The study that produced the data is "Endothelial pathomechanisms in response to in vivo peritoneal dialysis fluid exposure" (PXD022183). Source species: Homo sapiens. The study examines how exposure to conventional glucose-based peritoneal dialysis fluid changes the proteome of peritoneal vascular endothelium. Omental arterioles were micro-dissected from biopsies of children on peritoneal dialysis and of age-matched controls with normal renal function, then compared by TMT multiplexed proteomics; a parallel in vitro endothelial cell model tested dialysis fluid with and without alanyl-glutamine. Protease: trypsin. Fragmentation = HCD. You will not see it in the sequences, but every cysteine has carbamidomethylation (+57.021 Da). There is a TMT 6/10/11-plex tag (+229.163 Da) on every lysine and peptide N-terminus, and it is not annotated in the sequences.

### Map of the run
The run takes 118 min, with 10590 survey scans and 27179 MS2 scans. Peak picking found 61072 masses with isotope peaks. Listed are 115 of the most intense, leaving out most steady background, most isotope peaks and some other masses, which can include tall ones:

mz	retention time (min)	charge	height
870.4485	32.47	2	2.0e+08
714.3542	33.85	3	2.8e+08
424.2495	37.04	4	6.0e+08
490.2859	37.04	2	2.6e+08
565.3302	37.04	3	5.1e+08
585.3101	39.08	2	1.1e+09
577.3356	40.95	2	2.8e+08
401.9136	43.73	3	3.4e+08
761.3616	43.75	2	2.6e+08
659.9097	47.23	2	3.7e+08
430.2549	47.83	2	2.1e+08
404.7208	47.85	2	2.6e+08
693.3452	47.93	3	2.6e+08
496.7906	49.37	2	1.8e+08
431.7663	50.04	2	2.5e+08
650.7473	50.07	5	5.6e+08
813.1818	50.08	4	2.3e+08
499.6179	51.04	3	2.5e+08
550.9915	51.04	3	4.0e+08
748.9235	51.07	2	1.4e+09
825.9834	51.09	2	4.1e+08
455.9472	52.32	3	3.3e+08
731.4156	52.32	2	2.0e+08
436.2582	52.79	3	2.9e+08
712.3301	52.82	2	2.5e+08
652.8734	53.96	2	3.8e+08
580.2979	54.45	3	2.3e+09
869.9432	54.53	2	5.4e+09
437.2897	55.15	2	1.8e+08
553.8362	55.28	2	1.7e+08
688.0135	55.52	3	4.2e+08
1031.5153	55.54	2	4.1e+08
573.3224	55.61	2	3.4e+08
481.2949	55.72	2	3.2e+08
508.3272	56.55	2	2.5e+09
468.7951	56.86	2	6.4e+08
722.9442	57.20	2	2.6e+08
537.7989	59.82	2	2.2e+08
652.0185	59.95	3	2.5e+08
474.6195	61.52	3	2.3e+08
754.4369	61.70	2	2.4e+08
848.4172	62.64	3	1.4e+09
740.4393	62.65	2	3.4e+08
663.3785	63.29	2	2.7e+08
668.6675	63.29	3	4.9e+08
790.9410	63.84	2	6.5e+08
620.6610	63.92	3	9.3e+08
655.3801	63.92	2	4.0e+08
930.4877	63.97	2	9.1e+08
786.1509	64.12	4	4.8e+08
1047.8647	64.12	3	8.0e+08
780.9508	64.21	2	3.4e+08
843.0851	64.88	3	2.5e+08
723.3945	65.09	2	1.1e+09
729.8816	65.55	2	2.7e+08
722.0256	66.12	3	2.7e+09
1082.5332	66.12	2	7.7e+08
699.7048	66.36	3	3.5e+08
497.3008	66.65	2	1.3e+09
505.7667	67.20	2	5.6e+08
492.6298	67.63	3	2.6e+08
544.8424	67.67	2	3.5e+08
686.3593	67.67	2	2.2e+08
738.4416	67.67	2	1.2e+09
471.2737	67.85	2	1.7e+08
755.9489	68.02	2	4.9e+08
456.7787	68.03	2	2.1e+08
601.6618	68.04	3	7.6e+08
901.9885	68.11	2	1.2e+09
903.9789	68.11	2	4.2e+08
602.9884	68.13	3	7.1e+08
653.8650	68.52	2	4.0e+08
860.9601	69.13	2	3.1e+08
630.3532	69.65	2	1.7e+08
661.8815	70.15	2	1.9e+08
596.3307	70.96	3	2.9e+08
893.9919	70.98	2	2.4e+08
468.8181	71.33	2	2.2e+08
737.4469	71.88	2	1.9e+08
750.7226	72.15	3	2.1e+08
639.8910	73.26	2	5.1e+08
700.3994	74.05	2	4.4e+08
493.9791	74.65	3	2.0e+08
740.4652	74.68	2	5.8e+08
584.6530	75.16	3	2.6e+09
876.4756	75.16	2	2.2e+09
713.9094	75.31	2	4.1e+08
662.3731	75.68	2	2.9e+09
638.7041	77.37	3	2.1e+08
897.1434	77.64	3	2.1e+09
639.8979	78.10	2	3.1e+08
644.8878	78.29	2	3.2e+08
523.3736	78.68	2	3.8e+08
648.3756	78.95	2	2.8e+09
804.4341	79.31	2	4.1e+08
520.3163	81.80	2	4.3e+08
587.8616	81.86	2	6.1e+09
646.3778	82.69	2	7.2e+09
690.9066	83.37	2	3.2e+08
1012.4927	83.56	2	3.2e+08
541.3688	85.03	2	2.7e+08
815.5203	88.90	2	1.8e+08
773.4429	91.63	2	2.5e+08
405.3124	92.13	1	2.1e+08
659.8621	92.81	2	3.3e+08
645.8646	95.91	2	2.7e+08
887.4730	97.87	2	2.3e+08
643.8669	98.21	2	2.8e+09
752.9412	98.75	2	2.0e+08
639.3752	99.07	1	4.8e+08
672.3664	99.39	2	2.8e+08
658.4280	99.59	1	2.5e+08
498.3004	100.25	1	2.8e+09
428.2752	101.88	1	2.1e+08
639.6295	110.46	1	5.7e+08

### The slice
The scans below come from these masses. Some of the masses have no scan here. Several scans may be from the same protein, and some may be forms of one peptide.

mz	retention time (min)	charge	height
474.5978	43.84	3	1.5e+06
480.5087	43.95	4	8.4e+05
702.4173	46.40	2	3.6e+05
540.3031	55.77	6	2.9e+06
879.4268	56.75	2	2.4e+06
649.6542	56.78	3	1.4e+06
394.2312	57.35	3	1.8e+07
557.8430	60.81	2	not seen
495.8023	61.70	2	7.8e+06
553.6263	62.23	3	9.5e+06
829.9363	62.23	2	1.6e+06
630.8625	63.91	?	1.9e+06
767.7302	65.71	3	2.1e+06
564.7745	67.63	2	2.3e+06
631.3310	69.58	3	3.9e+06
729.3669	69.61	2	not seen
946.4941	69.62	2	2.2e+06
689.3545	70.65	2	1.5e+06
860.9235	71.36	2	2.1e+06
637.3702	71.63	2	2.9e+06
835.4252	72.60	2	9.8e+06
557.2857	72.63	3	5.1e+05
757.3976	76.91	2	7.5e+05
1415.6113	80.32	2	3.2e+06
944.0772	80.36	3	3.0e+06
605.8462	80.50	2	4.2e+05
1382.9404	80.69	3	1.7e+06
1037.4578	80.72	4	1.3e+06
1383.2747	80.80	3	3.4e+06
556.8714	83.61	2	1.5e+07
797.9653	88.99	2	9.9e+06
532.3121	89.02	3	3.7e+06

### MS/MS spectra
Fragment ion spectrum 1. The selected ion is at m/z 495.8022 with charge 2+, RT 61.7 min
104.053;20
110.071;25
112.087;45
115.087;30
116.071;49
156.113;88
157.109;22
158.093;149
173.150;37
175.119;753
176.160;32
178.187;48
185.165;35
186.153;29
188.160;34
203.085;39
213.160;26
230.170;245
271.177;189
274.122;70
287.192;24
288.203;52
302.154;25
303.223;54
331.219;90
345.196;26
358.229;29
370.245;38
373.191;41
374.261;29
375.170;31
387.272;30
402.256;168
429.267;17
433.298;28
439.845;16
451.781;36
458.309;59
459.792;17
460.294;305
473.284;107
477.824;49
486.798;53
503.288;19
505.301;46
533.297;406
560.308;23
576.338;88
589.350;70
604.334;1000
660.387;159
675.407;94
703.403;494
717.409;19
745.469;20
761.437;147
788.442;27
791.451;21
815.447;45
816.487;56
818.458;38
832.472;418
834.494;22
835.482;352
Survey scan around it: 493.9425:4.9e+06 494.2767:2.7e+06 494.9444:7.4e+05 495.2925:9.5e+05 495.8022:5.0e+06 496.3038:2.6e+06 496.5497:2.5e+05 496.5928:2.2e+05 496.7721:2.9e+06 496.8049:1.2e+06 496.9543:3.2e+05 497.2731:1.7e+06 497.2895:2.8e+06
Leading candidate: TAMAVLR
Confidence: almost certain, 99%
Source protein: Heme oxygenase 2 (HMOX2, P30519)
Labelled peaks:
ion	m/z
immonium M	104.053
immonium R-NH3	112.087
y1-H2O	157.109
y1-NH3	158.093
y1	175.119
internal-VL-CO	185.165
internal-AM	203.085
internal-VL	213.160
whole tag	230.170
y2-NH3	271.177
internal-AMA	274.122
y2	288.203
internal-MAV	302.154
a1	303.223
b1	331.219
y3-NH3	370.245
internal-AMAV	373.191
a2	374.261
y3	387.272
b2	402.256
y4	458.309
prec-H2O++	486.798
a3	505.301
b3	533.297
a4	576.338
y5	589.350
b4	604.334
y6	660.387
a5	675.407
b5	703.403
b6	816.487

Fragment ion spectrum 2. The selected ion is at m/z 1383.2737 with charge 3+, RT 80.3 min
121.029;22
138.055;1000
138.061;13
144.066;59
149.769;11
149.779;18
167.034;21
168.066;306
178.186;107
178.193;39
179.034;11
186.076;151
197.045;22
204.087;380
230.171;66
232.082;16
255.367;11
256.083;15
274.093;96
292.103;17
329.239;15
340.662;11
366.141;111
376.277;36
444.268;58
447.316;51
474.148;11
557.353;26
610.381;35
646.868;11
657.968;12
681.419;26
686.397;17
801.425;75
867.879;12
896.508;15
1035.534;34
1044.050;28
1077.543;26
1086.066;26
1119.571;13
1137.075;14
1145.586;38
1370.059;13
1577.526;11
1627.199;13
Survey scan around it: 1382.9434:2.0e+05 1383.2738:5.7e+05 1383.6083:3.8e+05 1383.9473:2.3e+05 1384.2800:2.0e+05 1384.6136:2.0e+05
Leading candidate: VDLEDFENNTAYAK plus an N-glycan near 2061 Da; its composition is open
Confidence: highly likely, 90%
Source protein: Microfibril-associated glycoprotein 4 (MFAP4, P55083)
Labelled peaks:
ion	m/z
ox HexNAc fragment	138.055
ox HexNAc fragment	144.066
ox HexNAc-2H2O	168.066
ox HexNAc-H2O	186.076
ox HexNAc	204.087
whole tag	230.171
b1	329.239
ox HexHexNAc	366.141
y1	376.277
b2	444.268
y2	447.316
b3	557.353
y3	610.381
y4	681.419
b4	686.397
b5	801.425
y6	896.508
Y0++	1044.050
b7	1077.543
Y1++	1145.586

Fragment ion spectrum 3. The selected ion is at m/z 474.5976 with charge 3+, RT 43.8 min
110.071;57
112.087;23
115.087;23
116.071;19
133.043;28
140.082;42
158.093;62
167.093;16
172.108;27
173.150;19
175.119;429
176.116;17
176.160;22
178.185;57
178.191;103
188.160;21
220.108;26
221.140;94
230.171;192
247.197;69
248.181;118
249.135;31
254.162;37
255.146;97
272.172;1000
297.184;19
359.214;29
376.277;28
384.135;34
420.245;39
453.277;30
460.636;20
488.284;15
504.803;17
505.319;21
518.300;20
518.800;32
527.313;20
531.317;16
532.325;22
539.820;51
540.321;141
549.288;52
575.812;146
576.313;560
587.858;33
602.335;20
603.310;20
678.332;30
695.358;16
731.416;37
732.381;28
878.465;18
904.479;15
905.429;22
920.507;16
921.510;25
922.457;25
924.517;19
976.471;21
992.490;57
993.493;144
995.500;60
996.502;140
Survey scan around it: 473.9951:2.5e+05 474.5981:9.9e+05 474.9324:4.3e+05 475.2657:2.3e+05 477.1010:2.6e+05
Leading candidate: W[+3.9949]EEKDPR
Confidence: highly likely, 90%
Source protein: NADH dehydrogenase [ubiquinone] 1 alpha subcomplex subunit 8 (NDUFA8, P51970)
Labelled peaks:
ion	m/z
immonium R-NH3	112.087
y1-NH3	158.093
y1	175.119
whole tag	230.171
y2-H2O	254.162
y2-NH3	255.146
y2	272.172
b1	420.245
b4++	518.300
b2	549.288
b5++	575.812
internal-EKD	602.335
b3	678.332

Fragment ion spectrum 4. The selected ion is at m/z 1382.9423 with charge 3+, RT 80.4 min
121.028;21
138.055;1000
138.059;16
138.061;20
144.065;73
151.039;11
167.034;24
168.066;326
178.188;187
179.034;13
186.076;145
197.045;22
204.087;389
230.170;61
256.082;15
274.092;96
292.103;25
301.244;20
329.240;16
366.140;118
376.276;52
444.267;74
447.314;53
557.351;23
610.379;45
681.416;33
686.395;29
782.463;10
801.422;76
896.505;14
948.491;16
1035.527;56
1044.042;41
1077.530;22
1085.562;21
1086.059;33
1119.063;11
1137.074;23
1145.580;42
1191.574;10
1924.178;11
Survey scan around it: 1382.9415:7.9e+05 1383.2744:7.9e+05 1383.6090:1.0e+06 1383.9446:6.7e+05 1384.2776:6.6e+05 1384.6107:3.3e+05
Leading candidate: VDLEDFENNTAYAK with an N-glycan of about 2060 Da, composition not settled
Confidence: highly likely, 90%
Source protein: Microfibril-associated glycoprotein 4 (MFAP4, P55083)
Labelled peaks:
ion	m/z
ox HexNAc fragment	138.055
ox HexNAc fragment	144.065
ox HexNAc-2H2O	168.066
ox HexNAc-H2O	186.076
ox HexNAc	204.087
whole tag	230.170
ox NeuAc-H2O	274.092
ox NeuAc	292.103
a1	301.244
b1	329.240
ox HexHexNAc	366.140
y1	376.276
b2	444.267
y2	447.314
b3	557.351
y3	610.379
y4	681.416
b4	686.395
y5	782.463
b5	801.422
y6	896.505
b6	948.491
Y0++	1044.042
b7	1077.530
Y1++	1145.580
b8	1191.574

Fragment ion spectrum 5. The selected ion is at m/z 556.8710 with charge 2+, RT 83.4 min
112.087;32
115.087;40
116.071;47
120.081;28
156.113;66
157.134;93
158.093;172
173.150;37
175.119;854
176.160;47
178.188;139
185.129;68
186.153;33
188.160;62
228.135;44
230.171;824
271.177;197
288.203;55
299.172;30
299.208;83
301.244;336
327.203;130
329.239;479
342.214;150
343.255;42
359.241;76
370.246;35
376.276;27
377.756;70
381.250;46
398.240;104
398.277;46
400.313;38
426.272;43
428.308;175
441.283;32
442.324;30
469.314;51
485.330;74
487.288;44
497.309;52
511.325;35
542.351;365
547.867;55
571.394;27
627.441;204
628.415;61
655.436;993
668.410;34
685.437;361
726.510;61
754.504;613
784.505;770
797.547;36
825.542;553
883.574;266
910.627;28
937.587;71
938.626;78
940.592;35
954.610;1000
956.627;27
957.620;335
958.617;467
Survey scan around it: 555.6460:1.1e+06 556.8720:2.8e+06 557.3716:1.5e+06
Leading candidate: VVGGLVALR
Confidence: almost certain, 99%
Source protein: Coagulation factor XII (F12, P00748)
Labelled peaks:
ion	m/z
immonium R-NH3	112.087
internal-AL-CO	157.134
y1-NH3	158.093
y1	175.119
internal-AL	185.129
internal-GGL	228.135
whole tag	230.171
y2-NH3	271.177
y2	288.203
a1	301.244
internal-VGGL	327.203
b1	329.239
y3-NH3	342.214
y3	359.241
a2	400.313
b2	428.308
y4-NH3	441.283
b3	485.330
b4	542.351
prec-H2O++	547.867
y5	571.394
a5	627.441
y6	628.415
b5	655.436
y7-NH3	668.410
y7	685.437
a6	726.510
b6	754.504
y8	784.505
a7	797.547
b7	825.542
a8	910.627
b8	938.626

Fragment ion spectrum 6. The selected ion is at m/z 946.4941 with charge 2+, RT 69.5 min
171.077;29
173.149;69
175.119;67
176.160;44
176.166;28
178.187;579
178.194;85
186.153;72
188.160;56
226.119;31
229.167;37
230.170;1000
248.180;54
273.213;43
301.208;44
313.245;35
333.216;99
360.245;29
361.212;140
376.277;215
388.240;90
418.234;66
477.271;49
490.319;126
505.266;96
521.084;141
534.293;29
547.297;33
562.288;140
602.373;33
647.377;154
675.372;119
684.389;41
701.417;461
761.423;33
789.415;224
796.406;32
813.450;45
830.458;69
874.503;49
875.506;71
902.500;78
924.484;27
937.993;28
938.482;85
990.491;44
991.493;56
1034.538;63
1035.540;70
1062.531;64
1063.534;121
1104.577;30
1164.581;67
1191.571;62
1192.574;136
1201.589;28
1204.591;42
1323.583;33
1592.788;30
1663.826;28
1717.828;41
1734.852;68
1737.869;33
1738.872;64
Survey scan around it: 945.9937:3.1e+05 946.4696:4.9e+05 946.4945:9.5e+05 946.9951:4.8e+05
Leading candidate: MGSGLNLCEPNNK
Confidence: almost certain, 99%
Source protein: Serotransferrin (TF, P02787)
Labelled peaks:
ion	m/z
whole tag	230.170
a1	333.216
b1	361.212
y1	376.277
b2	418.234
a3	477.271
y2	490.319
b3	505.266
a4	534.293
b4	562.288
a5	647.377
b5	675.372
y4-NH3	684.389
y4	701.417
a6	761.423
b6	789.415
y5	830.458
a7	874.503
b7	902.500
y6	990.491
a8	1034.538
a8 13C	1035.540
b8	1062.531
b9	1191.571

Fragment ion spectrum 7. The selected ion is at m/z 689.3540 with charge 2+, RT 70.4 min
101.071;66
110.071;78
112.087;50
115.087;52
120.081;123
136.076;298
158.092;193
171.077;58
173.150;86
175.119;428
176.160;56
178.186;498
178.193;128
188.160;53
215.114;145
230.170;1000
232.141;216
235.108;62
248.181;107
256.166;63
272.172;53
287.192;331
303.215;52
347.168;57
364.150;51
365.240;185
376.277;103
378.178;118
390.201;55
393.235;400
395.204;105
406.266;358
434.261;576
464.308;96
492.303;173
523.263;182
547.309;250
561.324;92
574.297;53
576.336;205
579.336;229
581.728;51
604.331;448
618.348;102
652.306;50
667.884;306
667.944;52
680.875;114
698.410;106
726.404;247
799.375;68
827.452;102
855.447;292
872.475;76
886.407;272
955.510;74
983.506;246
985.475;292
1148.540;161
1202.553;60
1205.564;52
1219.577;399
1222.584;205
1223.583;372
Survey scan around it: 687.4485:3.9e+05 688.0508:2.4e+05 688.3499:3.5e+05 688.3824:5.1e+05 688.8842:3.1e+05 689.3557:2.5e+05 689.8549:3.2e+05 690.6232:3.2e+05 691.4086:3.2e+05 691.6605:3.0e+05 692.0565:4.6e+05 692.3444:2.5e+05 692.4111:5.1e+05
Leading candidate: YVSFEQYGR
Confidence: almost certain, 99%
Source protein: F-box only protein 17 (FBXO17, Q96EF6)
Labelled peaks:
ion	m/z
immonium Q	101.071
immonium R-NH3	112.087
immonium F	120.081
immonium Y	136.076
y1-NH3	158.092
y1	175.119
y2-NH3	215.114
whole tag	230.170
y2	232.141
internal-SFE	364.150
a1	365.240
y3-NH3	378.178
b1	393.235
y3	395.204
a2	464.308
b2	492.303
y4	523.263
b3-H2O	561.324
b3	579.336
y5	652.306
a4	698.410
b4	726.404
y6	799.375
a5	827.452
b5	855.447
y7	886.407
a6	955.510
b6	983.506
y8	985.475

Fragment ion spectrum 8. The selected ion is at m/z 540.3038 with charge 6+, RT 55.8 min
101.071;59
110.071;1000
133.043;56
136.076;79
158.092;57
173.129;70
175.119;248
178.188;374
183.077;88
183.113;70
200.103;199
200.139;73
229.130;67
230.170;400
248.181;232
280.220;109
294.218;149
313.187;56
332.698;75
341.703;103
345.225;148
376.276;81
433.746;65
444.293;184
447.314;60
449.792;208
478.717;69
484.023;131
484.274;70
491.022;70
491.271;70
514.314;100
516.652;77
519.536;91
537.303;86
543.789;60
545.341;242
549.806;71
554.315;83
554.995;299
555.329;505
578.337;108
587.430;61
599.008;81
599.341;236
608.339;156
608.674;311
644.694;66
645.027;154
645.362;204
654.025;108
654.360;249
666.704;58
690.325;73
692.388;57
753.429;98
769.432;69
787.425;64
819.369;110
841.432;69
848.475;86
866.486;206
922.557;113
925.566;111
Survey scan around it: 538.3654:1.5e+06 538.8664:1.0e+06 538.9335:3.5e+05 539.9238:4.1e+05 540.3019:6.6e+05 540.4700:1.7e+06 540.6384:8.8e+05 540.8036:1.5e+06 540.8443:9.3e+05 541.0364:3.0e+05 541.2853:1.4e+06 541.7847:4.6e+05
Leading candidate: KPVDEYKDCHLAQVPSHTVVAR
Confidence: almost certain, 99%
Source protein: Serotransferrin (TF, P02787)
Labelled peaks:
ion	m/z
immonium Q	101.071
immonium H	110.071
immonium C(cam)	133.043
immonium Y	136.076
y1-NH3	158.092
y1	175.119
internal-AQ	200.103
y2-NH3	229.130
whole tag	230.170
b1++	294.218
internal-LAQ	313.187
y6-H2O++	332.698
y6++	341.703
y3	345.225
y8++	433.746
y4	444.293
b4++	449.792
b5++	514.314
b7+++	516.652
prec-H2O^6	537.303
y5	545.341
b8+++	554.995
b8+++ 13C	555.329
b1	587.430
b9+++	608.339
b9+++ 13C	608.674
b10+++	654.025
b10+++ 13C	654.360
y7	769.432
y8-H2O	848.475
y8	866.486

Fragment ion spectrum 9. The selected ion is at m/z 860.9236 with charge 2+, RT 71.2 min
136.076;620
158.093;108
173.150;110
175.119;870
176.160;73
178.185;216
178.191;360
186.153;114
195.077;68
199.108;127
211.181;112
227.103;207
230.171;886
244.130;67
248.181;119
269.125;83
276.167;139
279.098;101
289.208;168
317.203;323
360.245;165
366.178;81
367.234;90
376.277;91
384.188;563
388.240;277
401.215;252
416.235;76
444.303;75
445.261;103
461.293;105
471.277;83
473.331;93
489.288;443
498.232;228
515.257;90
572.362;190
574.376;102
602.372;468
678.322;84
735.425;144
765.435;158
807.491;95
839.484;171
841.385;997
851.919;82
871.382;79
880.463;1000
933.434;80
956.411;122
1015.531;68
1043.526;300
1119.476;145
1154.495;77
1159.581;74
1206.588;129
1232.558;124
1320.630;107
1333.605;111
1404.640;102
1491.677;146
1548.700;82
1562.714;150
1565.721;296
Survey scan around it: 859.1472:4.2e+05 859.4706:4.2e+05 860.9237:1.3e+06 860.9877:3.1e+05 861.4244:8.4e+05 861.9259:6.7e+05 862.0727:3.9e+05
Leading candidate: SATLYDYYNPER
Confidence: almost certain, 99%
Source protein: Complement C4-A (C4A, P0C0L4) (or a close relative)
Labelled peaks:
ion	m/z
immonium Y	136.076
y1-NH3	158.093
y1	175.119
internal-PE-CO	199.108
internal-PE	227.103
whole tag	230.171
internal-YD	279.098
a1	289.208
b1	317.203
a2	360.245
y3-NH3	384.188
b2	388.240
y3	401.215
a3	461.293
b3-H2O	471.277
b3	489.288
y4-NH3	498.232
y4	515.257
a4	574.376
b4	602.372
y5	678.322
b5	765.435
y6	841.385
prec-H2O++	851.919
b6	880.463
y7	956.411
a7	1015.531
b7	1043.526
y8	1119.476
b8	1206.588
y9	1232.558
b9	1320.630
y10	1333.605
y11	1404.640

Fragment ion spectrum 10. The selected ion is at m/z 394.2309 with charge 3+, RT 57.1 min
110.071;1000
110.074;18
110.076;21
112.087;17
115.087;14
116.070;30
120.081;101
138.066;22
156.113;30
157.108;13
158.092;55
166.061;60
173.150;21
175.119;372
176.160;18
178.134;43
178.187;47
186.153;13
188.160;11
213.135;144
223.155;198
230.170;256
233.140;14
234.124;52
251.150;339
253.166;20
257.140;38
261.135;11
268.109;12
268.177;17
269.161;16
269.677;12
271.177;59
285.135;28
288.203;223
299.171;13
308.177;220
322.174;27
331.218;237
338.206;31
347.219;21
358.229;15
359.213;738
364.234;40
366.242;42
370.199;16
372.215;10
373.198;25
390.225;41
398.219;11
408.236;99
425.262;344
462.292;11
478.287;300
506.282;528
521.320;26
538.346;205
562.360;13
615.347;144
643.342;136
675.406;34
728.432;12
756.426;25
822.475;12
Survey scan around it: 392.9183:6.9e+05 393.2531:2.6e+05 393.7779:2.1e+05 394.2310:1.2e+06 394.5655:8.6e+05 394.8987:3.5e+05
Leading candidate: EFHLHLR
Confidence: almost certain, 99%
Source protein: Complement C4-A (C4A, P0C0L4) (or a close relative)
Labelled peaks:
ion	m/z
immonium H	110.071
immonium R-NH3	112.087
immonium F	120.081
y1-H2O	157.108
y1-NH3	158.092
y1	175.119
y3++	213.135
internal-HL-CO	223.155
whole tag	230.170
internal-HL	251.150
internal-FH-CO	257.140
y4++	269.677
y2-NH3	271.177
internal-FH	285.135
y2	288.203
b3++	322.174
a1	331.218
y5++	338.206
b1	359.213
internal-LHL	364.234
internal-FHL	398.219
y3-NH3	408.236
y3	425.262
a2	478.287
b2	506.282
y4-NH3	521.320
y4	538.346
a3	615.347
b3	643.342
y5	675.406
a4	728.432
b4	756.426
y6	822.475

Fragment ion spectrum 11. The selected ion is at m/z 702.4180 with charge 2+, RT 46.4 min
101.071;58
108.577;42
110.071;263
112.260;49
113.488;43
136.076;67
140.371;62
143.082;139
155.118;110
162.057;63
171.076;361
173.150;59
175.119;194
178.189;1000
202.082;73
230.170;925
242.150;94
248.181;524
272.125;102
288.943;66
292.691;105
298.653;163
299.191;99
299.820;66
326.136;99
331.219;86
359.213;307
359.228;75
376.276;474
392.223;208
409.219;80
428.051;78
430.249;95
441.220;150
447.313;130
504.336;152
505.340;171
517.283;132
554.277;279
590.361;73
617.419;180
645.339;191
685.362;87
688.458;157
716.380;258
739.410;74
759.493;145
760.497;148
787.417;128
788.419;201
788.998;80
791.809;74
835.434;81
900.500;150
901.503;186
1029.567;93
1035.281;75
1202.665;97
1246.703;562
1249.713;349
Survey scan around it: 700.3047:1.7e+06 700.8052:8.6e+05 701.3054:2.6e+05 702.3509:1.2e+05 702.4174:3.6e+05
Leading candidate: EASQAALQK
Confidence: almost certain, 99%
Source protein: Cocaine esterase (CES2, O00748)
Labelled peaks:
ion	m/z
immonium Q	101.071
whole tag	230.170
a1	331.219
b1	359.213
y1	376.276
b2	430.249
y2	504.336
b3	517.283
y3	617.419
b4	645.339
y4	688.458
b5	716.380
y5	759.493
b6	787.417
b7	900.500

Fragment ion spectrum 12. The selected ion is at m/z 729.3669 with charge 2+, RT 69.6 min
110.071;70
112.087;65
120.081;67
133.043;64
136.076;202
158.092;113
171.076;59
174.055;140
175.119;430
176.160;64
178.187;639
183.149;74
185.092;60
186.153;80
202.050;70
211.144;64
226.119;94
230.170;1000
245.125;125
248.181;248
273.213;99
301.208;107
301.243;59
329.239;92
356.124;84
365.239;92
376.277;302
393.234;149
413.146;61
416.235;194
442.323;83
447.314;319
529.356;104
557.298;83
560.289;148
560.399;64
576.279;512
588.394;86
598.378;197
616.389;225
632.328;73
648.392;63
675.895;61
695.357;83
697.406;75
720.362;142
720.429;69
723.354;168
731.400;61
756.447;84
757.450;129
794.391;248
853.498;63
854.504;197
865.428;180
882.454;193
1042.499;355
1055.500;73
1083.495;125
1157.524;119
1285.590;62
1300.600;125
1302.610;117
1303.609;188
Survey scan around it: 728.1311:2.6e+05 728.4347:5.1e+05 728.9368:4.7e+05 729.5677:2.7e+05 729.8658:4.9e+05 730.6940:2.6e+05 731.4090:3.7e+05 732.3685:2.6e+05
Leading candidate: ADGSYAAW[+31.9898]LSR
Confidence: highly likely, 90%
Source protein: Complement C4-A (C4A, P0C0L4) (or a close relative)
Labelled peaks:
ion	m/z
immonium R-NH3	112.087
immonium Y	136.076
y1-NH3	158.092
y1	175.119
whole tag	230.170
y2-NH3	245.125
a1	273.213
b1	301.208
b2	416.235
b4	560.289
y4-NH3	576.279
a5	695.357
prec-H2O++	720.362
b5	723.354
b6	794.391
b7	865.428
y9	1042.499
a8	1055.500
b8	1083.495
y10	1157.524

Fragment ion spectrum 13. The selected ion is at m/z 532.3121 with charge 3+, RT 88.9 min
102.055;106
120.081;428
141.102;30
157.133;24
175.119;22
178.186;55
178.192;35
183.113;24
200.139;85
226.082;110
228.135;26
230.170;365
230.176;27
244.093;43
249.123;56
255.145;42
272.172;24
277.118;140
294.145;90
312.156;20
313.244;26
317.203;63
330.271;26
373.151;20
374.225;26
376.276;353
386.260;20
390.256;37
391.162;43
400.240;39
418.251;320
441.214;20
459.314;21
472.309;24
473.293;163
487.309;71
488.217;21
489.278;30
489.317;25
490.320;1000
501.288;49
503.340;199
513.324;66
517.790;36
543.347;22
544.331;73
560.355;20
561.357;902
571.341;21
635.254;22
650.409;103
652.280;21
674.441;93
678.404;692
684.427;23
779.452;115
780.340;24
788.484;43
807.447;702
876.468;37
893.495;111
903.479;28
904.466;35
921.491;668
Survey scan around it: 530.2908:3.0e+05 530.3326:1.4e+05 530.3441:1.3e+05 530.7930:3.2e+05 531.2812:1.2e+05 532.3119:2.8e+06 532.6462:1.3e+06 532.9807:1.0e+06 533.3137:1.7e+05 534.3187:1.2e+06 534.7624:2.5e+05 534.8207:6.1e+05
Leading candidate: STIFENLANK
Confidence: almost certain, 99%
Source protein: Serotransferrin (TF, P02787)
Labelled peaks:
ion	m/z
immonium E	102.055
immonium F	120.081
internal-NL-CO	200.139
internal-EN-H2O	226.082
internal-NL	228.135
whole tag	230.170
internal-EN	244.093
internal-FE-CO	249.123
internal-FE	277.118
b1	317.203
internal-FEN-H2O	373.151
y1	376.276
a2	390.256
internal-FEN	391.162
b2-H2O	400.240
b2	418.251
y2-H2O	472.309
y2-NH3	473.293
y2	490.320
a3	503.340
b3-H2O	513.324
y3-H2O	543.347
y3-NH3	544.331
y3	561.357
a4	650.409
y4	674.441
b4	678.404
a5	779.452
y5	788.484
b5	807.447
a6	893.495
b6-H2O	903.479
b6-NH3	904.466
b6	921.491

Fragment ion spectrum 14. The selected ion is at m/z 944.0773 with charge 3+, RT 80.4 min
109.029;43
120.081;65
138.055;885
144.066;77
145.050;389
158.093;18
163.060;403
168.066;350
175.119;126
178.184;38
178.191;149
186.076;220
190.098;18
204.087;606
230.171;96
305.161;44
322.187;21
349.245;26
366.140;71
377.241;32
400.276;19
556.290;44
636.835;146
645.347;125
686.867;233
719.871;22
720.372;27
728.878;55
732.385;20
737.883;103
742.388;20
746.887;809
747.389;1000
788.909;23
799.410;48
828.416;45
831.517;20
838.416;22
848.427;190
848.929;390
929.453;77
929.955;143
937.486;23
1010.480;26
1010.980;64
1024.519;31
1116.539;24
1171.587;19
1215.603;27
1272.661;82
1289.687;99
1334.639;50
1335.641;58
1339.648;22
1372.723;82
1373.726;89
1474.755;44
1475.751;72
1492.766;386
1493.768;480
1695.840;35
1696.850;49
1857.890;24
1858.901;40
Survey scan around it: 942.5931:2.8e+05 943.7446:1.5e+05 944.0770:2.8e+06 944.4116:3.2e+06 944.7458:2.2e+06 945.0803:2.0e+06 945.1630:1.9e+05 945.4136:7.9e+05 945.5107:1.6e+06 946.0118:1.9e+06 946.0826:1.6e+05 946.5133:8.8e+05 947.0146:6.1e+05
Leading candidate: FN[+1540.5285]GSVSFFR
Confidence: highly likely, 90%
Source protein: Microfibril-associated glycoprotein 4 (MFAP4, P55083)
Labelled peaks:
ion	m/z
immonium F	120.081
ox HexNAc fragment	138.055
ox HexNAc fragment	144.066
y1-NH3	158.093
ox HexNAc-2H2O	168.066
y1	175.119
ox HexNAc-H2O	186.076
ox HexNAc	204.087
whole tag	230.171
y2-NH3	305.161
y2	322.187
a1	349.245
ox HexHexNAc	366.140
b1	377.241
y4	556.290
Y0++	645.347
y6	742.388
Y1++	746.887
Y1++ 13C	747.389
y7	799.410
Y2++	848.427
Y3++	929.453
Y3++ 13C	929.955
Y4++	1010.480
Y0	1289.687
Y1	1492.766
Y1 13C	1493.768
Y2	1695.840
Y2 13C	1696.850
Y3	1857.890
Y3 13C	1858.901

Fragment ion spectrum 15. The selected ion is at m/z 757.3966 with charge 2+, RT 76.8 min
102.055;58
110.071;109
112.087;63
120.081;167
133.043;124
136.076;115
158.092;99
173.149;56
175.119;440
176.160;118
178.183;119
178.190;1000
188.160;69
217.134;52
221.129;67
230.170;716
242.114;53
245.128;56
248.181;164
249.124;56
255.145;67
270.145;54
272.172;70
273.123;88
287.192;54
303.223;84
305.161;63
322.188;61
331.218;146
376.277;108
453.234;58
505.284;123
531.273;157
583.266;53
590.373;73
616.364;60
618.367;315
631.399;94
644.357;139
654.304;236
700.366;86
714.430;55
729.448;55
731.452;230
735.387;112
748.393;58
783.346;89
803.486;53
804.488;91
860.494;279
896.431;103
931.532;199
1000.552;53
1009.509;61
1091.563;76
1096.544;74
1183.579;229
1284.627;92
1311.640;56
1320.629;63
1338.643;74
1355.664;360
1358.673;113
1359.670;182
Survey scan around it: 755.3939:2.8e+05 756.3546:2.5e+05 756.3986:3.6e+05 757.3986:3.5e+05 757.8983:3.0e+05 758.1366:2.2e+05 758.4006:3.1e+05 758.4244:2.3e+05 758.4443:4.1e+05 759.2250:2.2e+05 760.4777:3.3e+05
Leading candidate: TSSLLEACTFR
Confidence: almost certain, 99%
Source protein: Serotransferrin (TF, P02787)
Labelled peaks:
ion	m/z
immonium E	102.055
immonium R-NH3	112.087
immonium F	120.081
immonium C(cam)	133.043
y1-NH3	158.092
y1	175.119
whole tag	230.170
a1	303.223
y2-NH3	305.161
y2	322.188
b1	331.218
b3	505.284
y4	583.266
a4	590.373
b4	618.367
y5	654.304
b5	731.452
prec-H2O++	748.393
y6	783.346
b6	860.494
y7	896.431
b7	931.532
y8	1009.509
b8	1091.563
y9	1096.544
y10	1183.579

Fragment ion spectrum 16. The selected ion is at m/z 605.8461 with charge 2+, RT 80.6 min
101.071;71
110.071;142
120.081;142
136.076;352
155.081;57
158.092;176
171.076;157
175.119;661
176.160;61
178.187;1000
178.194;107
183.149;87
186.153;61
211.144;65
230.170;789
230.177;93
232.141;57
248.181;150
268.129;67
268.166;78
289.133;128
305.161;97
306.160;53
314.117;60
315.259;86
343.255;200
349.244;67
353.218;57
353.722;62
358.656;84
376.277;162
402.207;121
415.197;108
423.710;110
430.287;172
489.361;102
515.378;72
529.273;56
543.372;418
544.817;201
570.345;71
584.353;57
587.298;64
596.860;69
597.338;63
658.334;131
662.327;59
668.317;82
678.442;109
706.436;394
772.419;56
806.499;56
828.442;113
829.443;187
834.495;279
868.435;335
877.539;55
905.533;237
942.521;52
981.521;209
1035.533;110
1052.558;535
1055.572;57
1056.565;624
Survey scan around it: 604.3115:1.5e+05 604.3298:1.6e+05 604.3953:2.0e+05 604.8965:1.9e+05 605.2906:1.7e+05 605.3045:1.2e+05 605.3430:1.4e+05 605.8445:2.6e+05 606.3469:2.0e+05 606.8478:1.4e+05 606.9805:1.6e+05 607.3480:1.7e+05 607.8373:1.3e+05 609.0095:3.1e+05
Leading candidate: LSLYQAMR
Confidence: almost certain, 99%
Source protein: Epiplakin (EPPK1, P58107)
Labelled peaks:
ion	m/z
immonium Q	101.071
immonium Y	136.076
y1-NH3	158.092
y1	175.119
whole tag	230.170
y2-NH3	289.133
y2	306.160
a1	315.259
b1	343.255
b2	430.287
a3	515.378
b3	543.372
prec-NH3++	597.338
y5	668.317
a4	678.442
b4	706.436
a5	806.499
b5	834.495
y7	868.435
a6	877.539
b6	905.533

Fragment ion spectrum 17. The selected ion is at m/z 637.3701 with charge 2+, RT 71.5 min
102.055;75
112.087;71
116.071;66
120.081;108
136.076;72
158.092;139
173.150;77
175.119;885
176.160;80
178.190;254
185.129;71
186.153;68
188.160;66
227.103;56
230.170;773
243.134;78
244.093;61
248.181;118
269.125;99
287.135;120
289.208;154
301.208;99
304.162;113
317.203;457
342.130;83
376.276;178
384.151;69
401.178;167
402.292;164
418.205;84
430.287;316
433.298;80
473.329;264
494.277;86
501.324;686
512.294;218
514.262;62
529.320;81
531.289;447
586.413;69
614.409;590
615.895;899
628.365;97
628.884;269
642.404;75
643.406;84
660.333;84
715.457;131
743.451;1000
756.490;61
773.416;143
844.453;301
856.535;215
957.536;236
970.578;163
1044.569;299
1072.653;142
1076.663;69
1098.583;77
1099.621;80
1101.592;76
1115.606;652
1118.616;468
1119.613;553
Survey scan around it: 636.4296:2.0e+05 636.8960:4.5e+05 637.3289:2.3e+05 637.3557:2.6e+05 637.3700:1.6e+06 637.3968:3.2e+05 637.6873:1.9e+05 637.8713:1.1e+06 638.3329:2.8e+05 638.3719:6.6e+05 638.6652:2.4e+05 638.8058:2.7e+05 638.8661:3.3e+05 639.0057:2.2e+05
Leading candidate: SIALELNER
Confidence: almost certain, 99%
Source protein: Dedicator of cytokinesis protein 11 (DOCK11, Q5JSL3)
Labelled peaks:
ion	m/z
immonium E	102.055
immonium R-NH3	112.087
y1-NH3	158.092
y1	175.119
internal-IA	185.129
whole tag	230.170
internal-LE	243.134
internal-NE	244.093
y2-NH3	287.135
a1	289.208
y2	304.162
b1	317.203
y3-NH3	401.178
a2	402.292
y3	418.205
b2	430.287
a3	473.329
b3	501.324
y4-NH3	514.262
y4	531.289
a4	586.413
b4	614.409
prec-H2O++	628.365
y5	660.333
a5	715.457
b5	743.451
y6	773.416
y7	844.453
b6	856.535
y8	957.536
b7	970.578
b8	1099.621

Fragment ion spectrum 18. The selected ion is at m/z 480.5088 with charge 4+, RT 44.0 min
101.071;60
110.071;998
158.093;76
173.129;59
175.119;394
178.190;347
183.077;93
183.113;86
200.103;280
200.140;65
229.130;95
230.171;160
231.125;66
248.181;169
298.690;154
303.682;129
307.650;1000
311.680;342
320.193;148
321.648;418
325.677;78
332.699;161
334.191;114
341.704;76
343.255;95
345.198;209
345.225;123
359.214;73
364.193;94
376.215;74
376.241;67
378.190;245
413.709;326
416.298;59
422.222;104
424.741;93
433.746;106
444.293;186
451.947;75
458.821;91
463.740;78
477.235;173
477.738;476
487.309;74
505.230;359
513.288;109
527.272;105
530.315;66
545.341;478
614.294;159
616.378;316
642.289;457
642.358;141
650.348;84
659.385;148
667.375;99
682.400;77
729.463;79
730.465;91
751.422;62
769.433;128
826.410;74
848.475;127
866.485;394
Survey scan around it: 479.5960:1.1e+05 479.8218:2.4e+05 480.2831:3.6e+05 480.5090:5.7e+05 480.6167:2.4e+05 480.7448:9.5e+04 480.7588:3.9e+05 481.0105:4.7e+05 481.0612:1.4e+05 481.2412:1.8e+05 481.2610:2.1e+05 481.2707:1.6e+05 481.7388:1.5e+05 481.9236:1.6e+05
Relative to scan 8, the neutral mass is about 1317.77 Da lighter. Recurring here: that scan's y1, y3, y4, y5, y6++, y7, y8 and y8++.
Leading candidate: DCHLAQVPSHTVVAR
Confidence: almost certain, 99%
Source protein: Serotransferrin (TF, P02787)
Labelled peaks:
ion	m/z
immonium Q	101.071
immonium H	110.071
y1-NH3	158.093
y1	175.119
internal-AQ	200.103
y2-NH3	229.130
whole tag	230.171
b3++	321.648
y6-H2O++	332.699
y6++	341.704
b1	345.198
y3	345.225
y7-H2O++	376.215
b4++	378.190
b5++	413.709
y8-H2O++	424.741
y8++	433.746
y4	444.293
a2	477.235
b6++	477.738
b2	505.230
b7++	527.272
y5	545.341
a3	614.294
b3	642.289
y6	682.400
y7-H2O	751.422
y7	769.433
b5	826.410
y8-H2O	848.475
y8	866.485

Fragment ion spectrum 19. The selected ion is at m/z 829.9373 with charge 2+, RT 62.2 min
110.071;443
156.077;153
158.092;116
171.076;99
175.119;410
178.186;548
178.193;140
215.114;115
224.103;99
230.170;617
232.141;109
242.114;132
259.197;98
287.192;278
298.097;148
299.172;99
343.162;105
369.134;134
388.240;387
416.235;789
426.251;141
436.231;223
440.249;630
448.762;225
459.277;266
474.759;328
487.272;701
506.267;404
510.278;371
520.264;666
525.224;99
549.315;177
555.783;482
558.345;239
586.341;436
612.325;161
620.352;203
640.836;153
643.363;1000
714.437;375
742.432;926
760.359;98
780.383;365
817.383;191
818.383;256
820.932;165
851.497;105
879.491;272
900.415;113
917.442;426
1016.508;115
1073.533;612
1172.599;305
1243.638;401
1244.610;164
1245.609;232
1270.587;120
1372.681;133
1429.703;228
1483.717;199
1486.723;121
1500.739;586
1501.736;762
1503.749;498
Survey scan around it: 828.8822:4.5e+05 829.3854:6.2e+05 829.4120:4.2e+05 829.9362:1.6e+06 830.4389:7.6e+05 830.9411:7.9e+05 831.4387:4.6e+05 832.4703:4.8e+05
Leading candidate: GEAVGVHCALGFGR
Confidence: almost certain, 99%
Source protein: Dual specificity protein phosphatase 23 (DUSP23, Q9BVJ7)
Labelled peaks:
ion	m/z
immonium H	110.071
y1-NH3	158.092
y1	175.119
y2-NH3	215.114
whole tag	230.170
y2	232.141
a1	259.197
b1	287.192
internal-HC	298.097
internal-HCA	369.134
a2	388.240
b2	416.235
y4	436.231
b7++	440.249
a3	459.277
b3	487.272
b8++	520.264
y5	549.315
b9++	555.783
a4	558.345
b4	586.341
b10++	612.325
y6	620.352
b11++	640.836
b5	643.363
a6	714.437
b6	742.432
y7	780.383
prec-H2O++	820.932
a7	851.497
b7	879.491
y8-NH3	900.415
y8	917.442
y9	1016.508
y10	1073.533
y11	1172.599
y12	1243.638
y13	1372.681

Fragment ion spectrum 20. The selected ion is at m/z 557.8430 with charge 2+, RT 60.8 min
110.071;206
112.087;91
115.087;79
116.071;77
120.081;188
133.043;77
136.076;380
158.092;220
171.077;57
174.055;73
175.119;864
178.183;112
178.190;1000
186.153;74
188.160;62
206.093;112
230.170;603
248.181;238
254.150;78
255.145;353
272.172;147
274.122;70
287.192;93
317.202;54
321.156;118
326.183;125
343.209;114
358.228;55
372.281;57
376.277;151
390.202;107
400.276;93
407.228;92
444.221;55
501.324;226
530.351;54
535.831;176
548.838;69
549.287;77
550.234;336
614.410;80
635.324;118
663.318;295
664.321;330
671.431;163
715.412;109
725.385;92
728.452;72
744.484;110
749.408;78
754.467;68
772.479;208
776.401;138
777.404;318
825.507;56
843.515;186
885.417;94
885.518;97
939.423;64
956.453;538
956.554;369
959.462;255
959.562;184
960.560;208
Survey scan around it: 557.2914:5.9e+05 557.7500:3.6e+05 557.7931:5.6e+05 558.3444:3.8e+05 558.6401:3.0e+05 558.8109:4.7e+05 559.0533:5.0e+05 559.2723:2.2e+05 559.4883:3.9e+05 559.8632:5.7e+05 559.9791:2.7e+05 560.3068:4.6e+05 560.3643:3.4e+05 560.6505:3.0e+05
Leading candidate: GLTLGTAPR
Confidence: almost certain, 99%
Source protein: Methionine-R-sulfoxide reductase B2, mitochondrial (MSRB2, Q9Y3D2)
Labelled peaks:
ion	m/z
immonium R-NH3	112.087
y1-NH3	158.092
y1	175.119
whole tag	230.170
y2-NH3	255.145
y2	272.172
b1	287.192
y3-NH3	326.183
y3	343.209
a2	372.281
b2	400.276
b3	501.324
prec-H2O++	548.838
b4	614.410
b5	671.431
y7	715.412
a6	744.484
b6-H2O	754.467
b6	772.479
b7-H2O	825.507
b7	843.515

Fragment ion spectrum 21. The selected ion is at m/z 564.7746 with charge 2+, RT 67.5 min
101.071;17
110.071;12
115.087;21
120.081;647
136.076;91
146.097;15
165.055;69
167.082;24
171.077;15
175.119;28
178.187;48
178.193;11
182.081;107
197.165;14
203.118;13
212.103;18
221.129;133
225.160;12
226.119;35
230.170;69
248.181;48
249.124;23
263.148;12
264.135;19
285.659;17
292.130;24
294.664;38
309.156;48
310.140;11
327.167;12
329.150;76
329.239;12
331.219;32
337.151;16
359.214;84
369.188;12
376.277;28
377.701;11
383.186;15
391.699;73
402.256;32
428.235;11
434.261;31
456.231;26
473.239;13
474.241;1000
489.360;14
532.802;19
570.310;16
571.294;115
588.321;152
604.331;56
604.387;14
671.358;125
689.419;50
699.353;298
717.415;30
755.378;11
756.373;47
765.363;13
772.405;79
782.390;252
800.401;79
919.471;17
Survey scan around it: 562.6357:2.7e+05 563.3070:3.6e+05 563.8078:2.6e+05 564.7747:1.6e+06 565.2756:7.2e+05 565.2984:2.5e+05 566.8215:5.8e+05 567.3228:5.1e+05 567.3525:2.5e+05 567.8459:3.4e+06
Leading candidate: EDPQTFY
Confidence: almost certain, 98%
Source protein: Serotransferrin (TF, P02787)
Labelled peaks:
ion	m/z
immonium Q	101.071
immonium F	120.081
immonium Y	136.076
y1	182.081
internal-TF-CO	221.129
internal-PQ	226.119
whole tag	230.170
internal-TF	249.124
internal-PQT-H2O	309.156
internal-PQT	327.167
y2	329.150
a1	331.219
b1	359.214
b2-H2O	456.231
b2	474.241
b3	571.294
a4	671.358
b4	699.353
a5	772.405
b5-H2O	782.390
b5	800.401

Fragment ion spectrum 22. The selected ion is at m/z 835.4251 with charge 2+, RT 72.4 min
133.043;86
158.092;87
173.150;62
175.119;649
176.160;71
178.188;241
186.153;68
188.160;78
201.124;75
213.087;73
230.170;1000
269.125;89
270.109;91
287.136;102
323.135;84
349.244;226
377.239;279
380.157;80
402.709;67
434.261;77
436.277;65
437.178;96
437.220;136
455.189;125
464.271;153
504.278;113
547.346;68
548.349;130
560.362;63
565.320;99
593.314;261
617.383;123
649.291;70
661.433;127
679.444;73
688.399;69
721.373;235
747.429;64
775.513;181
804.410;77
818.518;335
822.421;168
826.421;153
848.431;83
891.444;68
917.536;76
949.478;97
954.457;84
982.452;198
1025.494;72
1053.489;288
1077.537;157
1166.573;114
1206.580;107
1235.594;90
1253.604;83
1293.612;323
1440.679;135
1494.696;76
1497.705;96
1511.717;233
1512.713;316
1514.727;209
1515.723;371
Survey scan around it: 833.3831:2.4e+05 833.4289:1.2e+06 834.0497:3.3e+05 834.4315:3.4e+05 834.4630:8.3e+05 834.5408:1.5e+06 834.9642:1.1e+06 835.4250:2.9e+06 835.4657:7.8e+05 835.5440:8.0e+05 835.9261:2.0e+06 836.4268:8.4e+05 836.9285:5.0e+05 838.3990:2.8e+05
Leading candidate: FSEQTCALSLER
Confidence: almost certain, 99%
Source protein: Butyrophilin-like protein 9 (BTNL9, Q6UXG8)
Labelled peaks:
ion	m/z
immonium C(cam)	133.043
y1-NH3	158.092
y1	175.119
internal-LS	201.124
whole tag	230.170
y2-NH3	287.136
a1	349.244
b1	377.239
a2	436.277
b2	464.271
y4	504.278
a3	565.320
b3	593.314
y6	688.399
b4	721.373
b5-H2O	804.410
b5	822.421
prec-H2O++	826.421
y7	848.431
y8	949.478
a6	954.457
b6	982.452
a7	1025.494
b7	1053.489
y9	1077.537
b8	1166.573
y10	1206.580
b9-H2O	1235.594
b9	1253.604
y11	1293.612

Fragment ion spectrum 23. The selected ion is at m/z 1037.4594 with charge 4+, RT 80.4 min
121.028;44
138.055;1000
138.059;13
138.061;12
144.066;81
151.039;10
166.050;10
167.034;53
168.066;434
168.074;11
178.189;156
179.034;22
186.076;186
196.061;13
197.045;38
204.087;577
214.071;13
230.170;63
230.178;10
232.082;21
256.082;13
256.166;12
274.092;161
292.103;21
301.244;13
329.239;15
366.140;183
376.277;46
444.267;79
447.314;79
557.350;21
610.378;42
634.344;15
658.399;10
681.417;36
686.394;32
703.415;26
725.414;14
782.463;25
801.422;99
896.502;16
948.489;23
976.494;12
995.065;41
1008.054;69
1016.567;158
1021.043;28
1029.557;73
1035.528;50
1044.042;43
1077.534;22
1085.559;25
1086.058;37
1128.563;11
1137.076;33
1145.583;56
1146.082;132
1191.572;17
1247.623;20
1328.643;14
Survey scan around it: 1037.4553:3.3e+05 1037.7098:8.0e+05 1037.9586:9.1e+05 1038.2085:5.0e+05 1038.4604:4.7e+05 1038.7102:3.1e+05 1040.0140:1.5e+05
Leading candidate: VDLEDFENNTAYAK carrying about 2060 Da of N-glycan of unsettled composition
Confidence: highly likely, 90%
Source protein: Microfibril-associated glycoprotein 4 (MFAP4, P55083)
Labelled peaks:
ion	m/z
ox HexNAc fragment	138.055
ox HexNAc fragment	144.066
ox HexNAc-2H2O	168.066
ox HexNAc-H2O	186.076
ox HexNAc	204.087
whole tag	230.170
ox NeuAc-H2O	274.092
ox NeuAc	292.103
a1	301.244
b1	329.239
ox HexHexNAc	366.140
y1	376.277
b2	444.267
y2	447.314
b3	557.350
y3	610.378
a4	658.399
y4	681.417
b4	686.394
y5	782.463
b5	801.422
y6	896.502
b6	948.489
Y0++	1044.042
b7	1077.534
Y1++	1145.583
Y1++ 13C	1146.082
b8	1191.572

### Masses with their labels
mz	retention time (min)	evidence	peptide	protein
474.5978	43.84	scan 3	W[+3.9949]EEKDPR	NDUFA8
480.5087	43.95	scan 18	DCHLAQVPSHTVVAR	TF
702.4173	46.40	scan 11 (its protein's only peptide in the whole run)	EASQAALQK	CES2 (rests on one peptide)
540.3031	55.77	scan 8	KPVDEYKDCHLAQVPSHTVVAR	TF
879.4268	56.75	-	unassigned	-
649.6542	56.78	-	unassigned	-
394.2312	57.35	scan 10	EFHLHLR	C4A (or a close relative)
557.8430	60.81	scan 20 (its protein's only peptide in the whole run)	GLTLGTAPR	MSRB2 (rests on one peptide)
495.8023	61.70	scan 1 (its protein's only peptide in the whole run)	TAMAVLR	HMOX2 (rests on one peptide)
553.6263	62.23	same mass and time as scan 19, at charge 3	GEAVGVHCALGFGR	DUSP23
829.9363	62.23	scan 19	GEAVGVHCALGFGR	DUSP23
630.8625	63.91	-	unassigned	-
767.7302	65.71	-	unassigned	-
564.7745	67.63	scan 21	EDPQTFY	TF
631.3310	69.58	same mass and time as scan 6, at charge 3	MGSGLNLCEPNNK	TF
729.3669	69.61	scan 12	ADGSYAAW[+31.9898]LSR	C4A (or a close relative)
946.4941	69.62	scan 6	MGSGLNLCEPNNK	TF
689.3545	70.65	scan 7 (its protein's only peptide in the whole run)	YVSFEQYGR	FBXO17 (rests on one peptide)
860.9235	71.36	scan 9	SATLYDYYNPER	C4A (or a close relative)
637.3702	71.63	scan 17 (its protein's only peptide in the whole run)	SIALELNER	DOCK11 (rests on one peptide)
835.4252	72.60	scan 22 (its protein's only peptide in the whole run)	FSEQTCALSLER	BTNL9 (rests on one peptide)
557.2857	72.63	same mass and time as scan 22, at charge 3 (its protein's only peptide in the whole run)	FSEQTCALSLER	BTNL9 (rests on one peptide)
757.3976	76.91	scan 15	TSSLLEACTFR	TF
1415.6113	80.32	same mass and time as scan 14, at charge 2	FN[+1540.5285]GSVSFFR	MFAP4
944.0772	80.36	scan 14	FN[+1540.5285]GSVSFFR	MFAP4
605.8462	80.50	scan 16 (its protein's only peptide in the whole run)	LSLYQAMR	EPPK1 (rests on one peptide)
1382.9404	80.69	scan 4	VDLEDFENNTAYAK with an N-glycan of about 2060 Da, composition not settled	MFAP4
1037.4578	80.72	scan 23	VDLEDFENNTAYAK with an N-glycan of about 2060 Da, composition not settled	MFAP4
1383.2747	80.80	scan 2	VDLEDFENNTAYAK plus an N-glycan near 2061 Da; its composition is open	MFAP4
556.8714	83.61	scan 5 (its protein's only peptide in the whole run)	VVGGLVALR	F12 (rests on one peptide)
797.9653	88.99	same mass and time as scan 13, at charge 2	STIFENLANK	TF
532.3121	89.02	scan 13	STIFENLANK	TF

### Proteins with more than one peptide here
- Scans 2, 4, 14 and 23: 2 peptides of Microfibril-associated glycoprotein 4 (MFAP4, P55083). These scans cover residues 86-94 and 130-143 of its 255 residues.
- Scans 6, 8, 13, 15, 18 and 21: 6 peptides of Serotransferrin (TF, P02787). These scans cover residues 108-114, 227-236, 252-273, 518-530 and 686-696 of its 698 residues.
- Scans 9, 10 and 12: 3 peptides of Complement C4-A (C4A, P0C0L4). These scans cover residues 832-838, 1062-1072 and 1553-1564 of its 1744 residues. Each could also come from a close relative.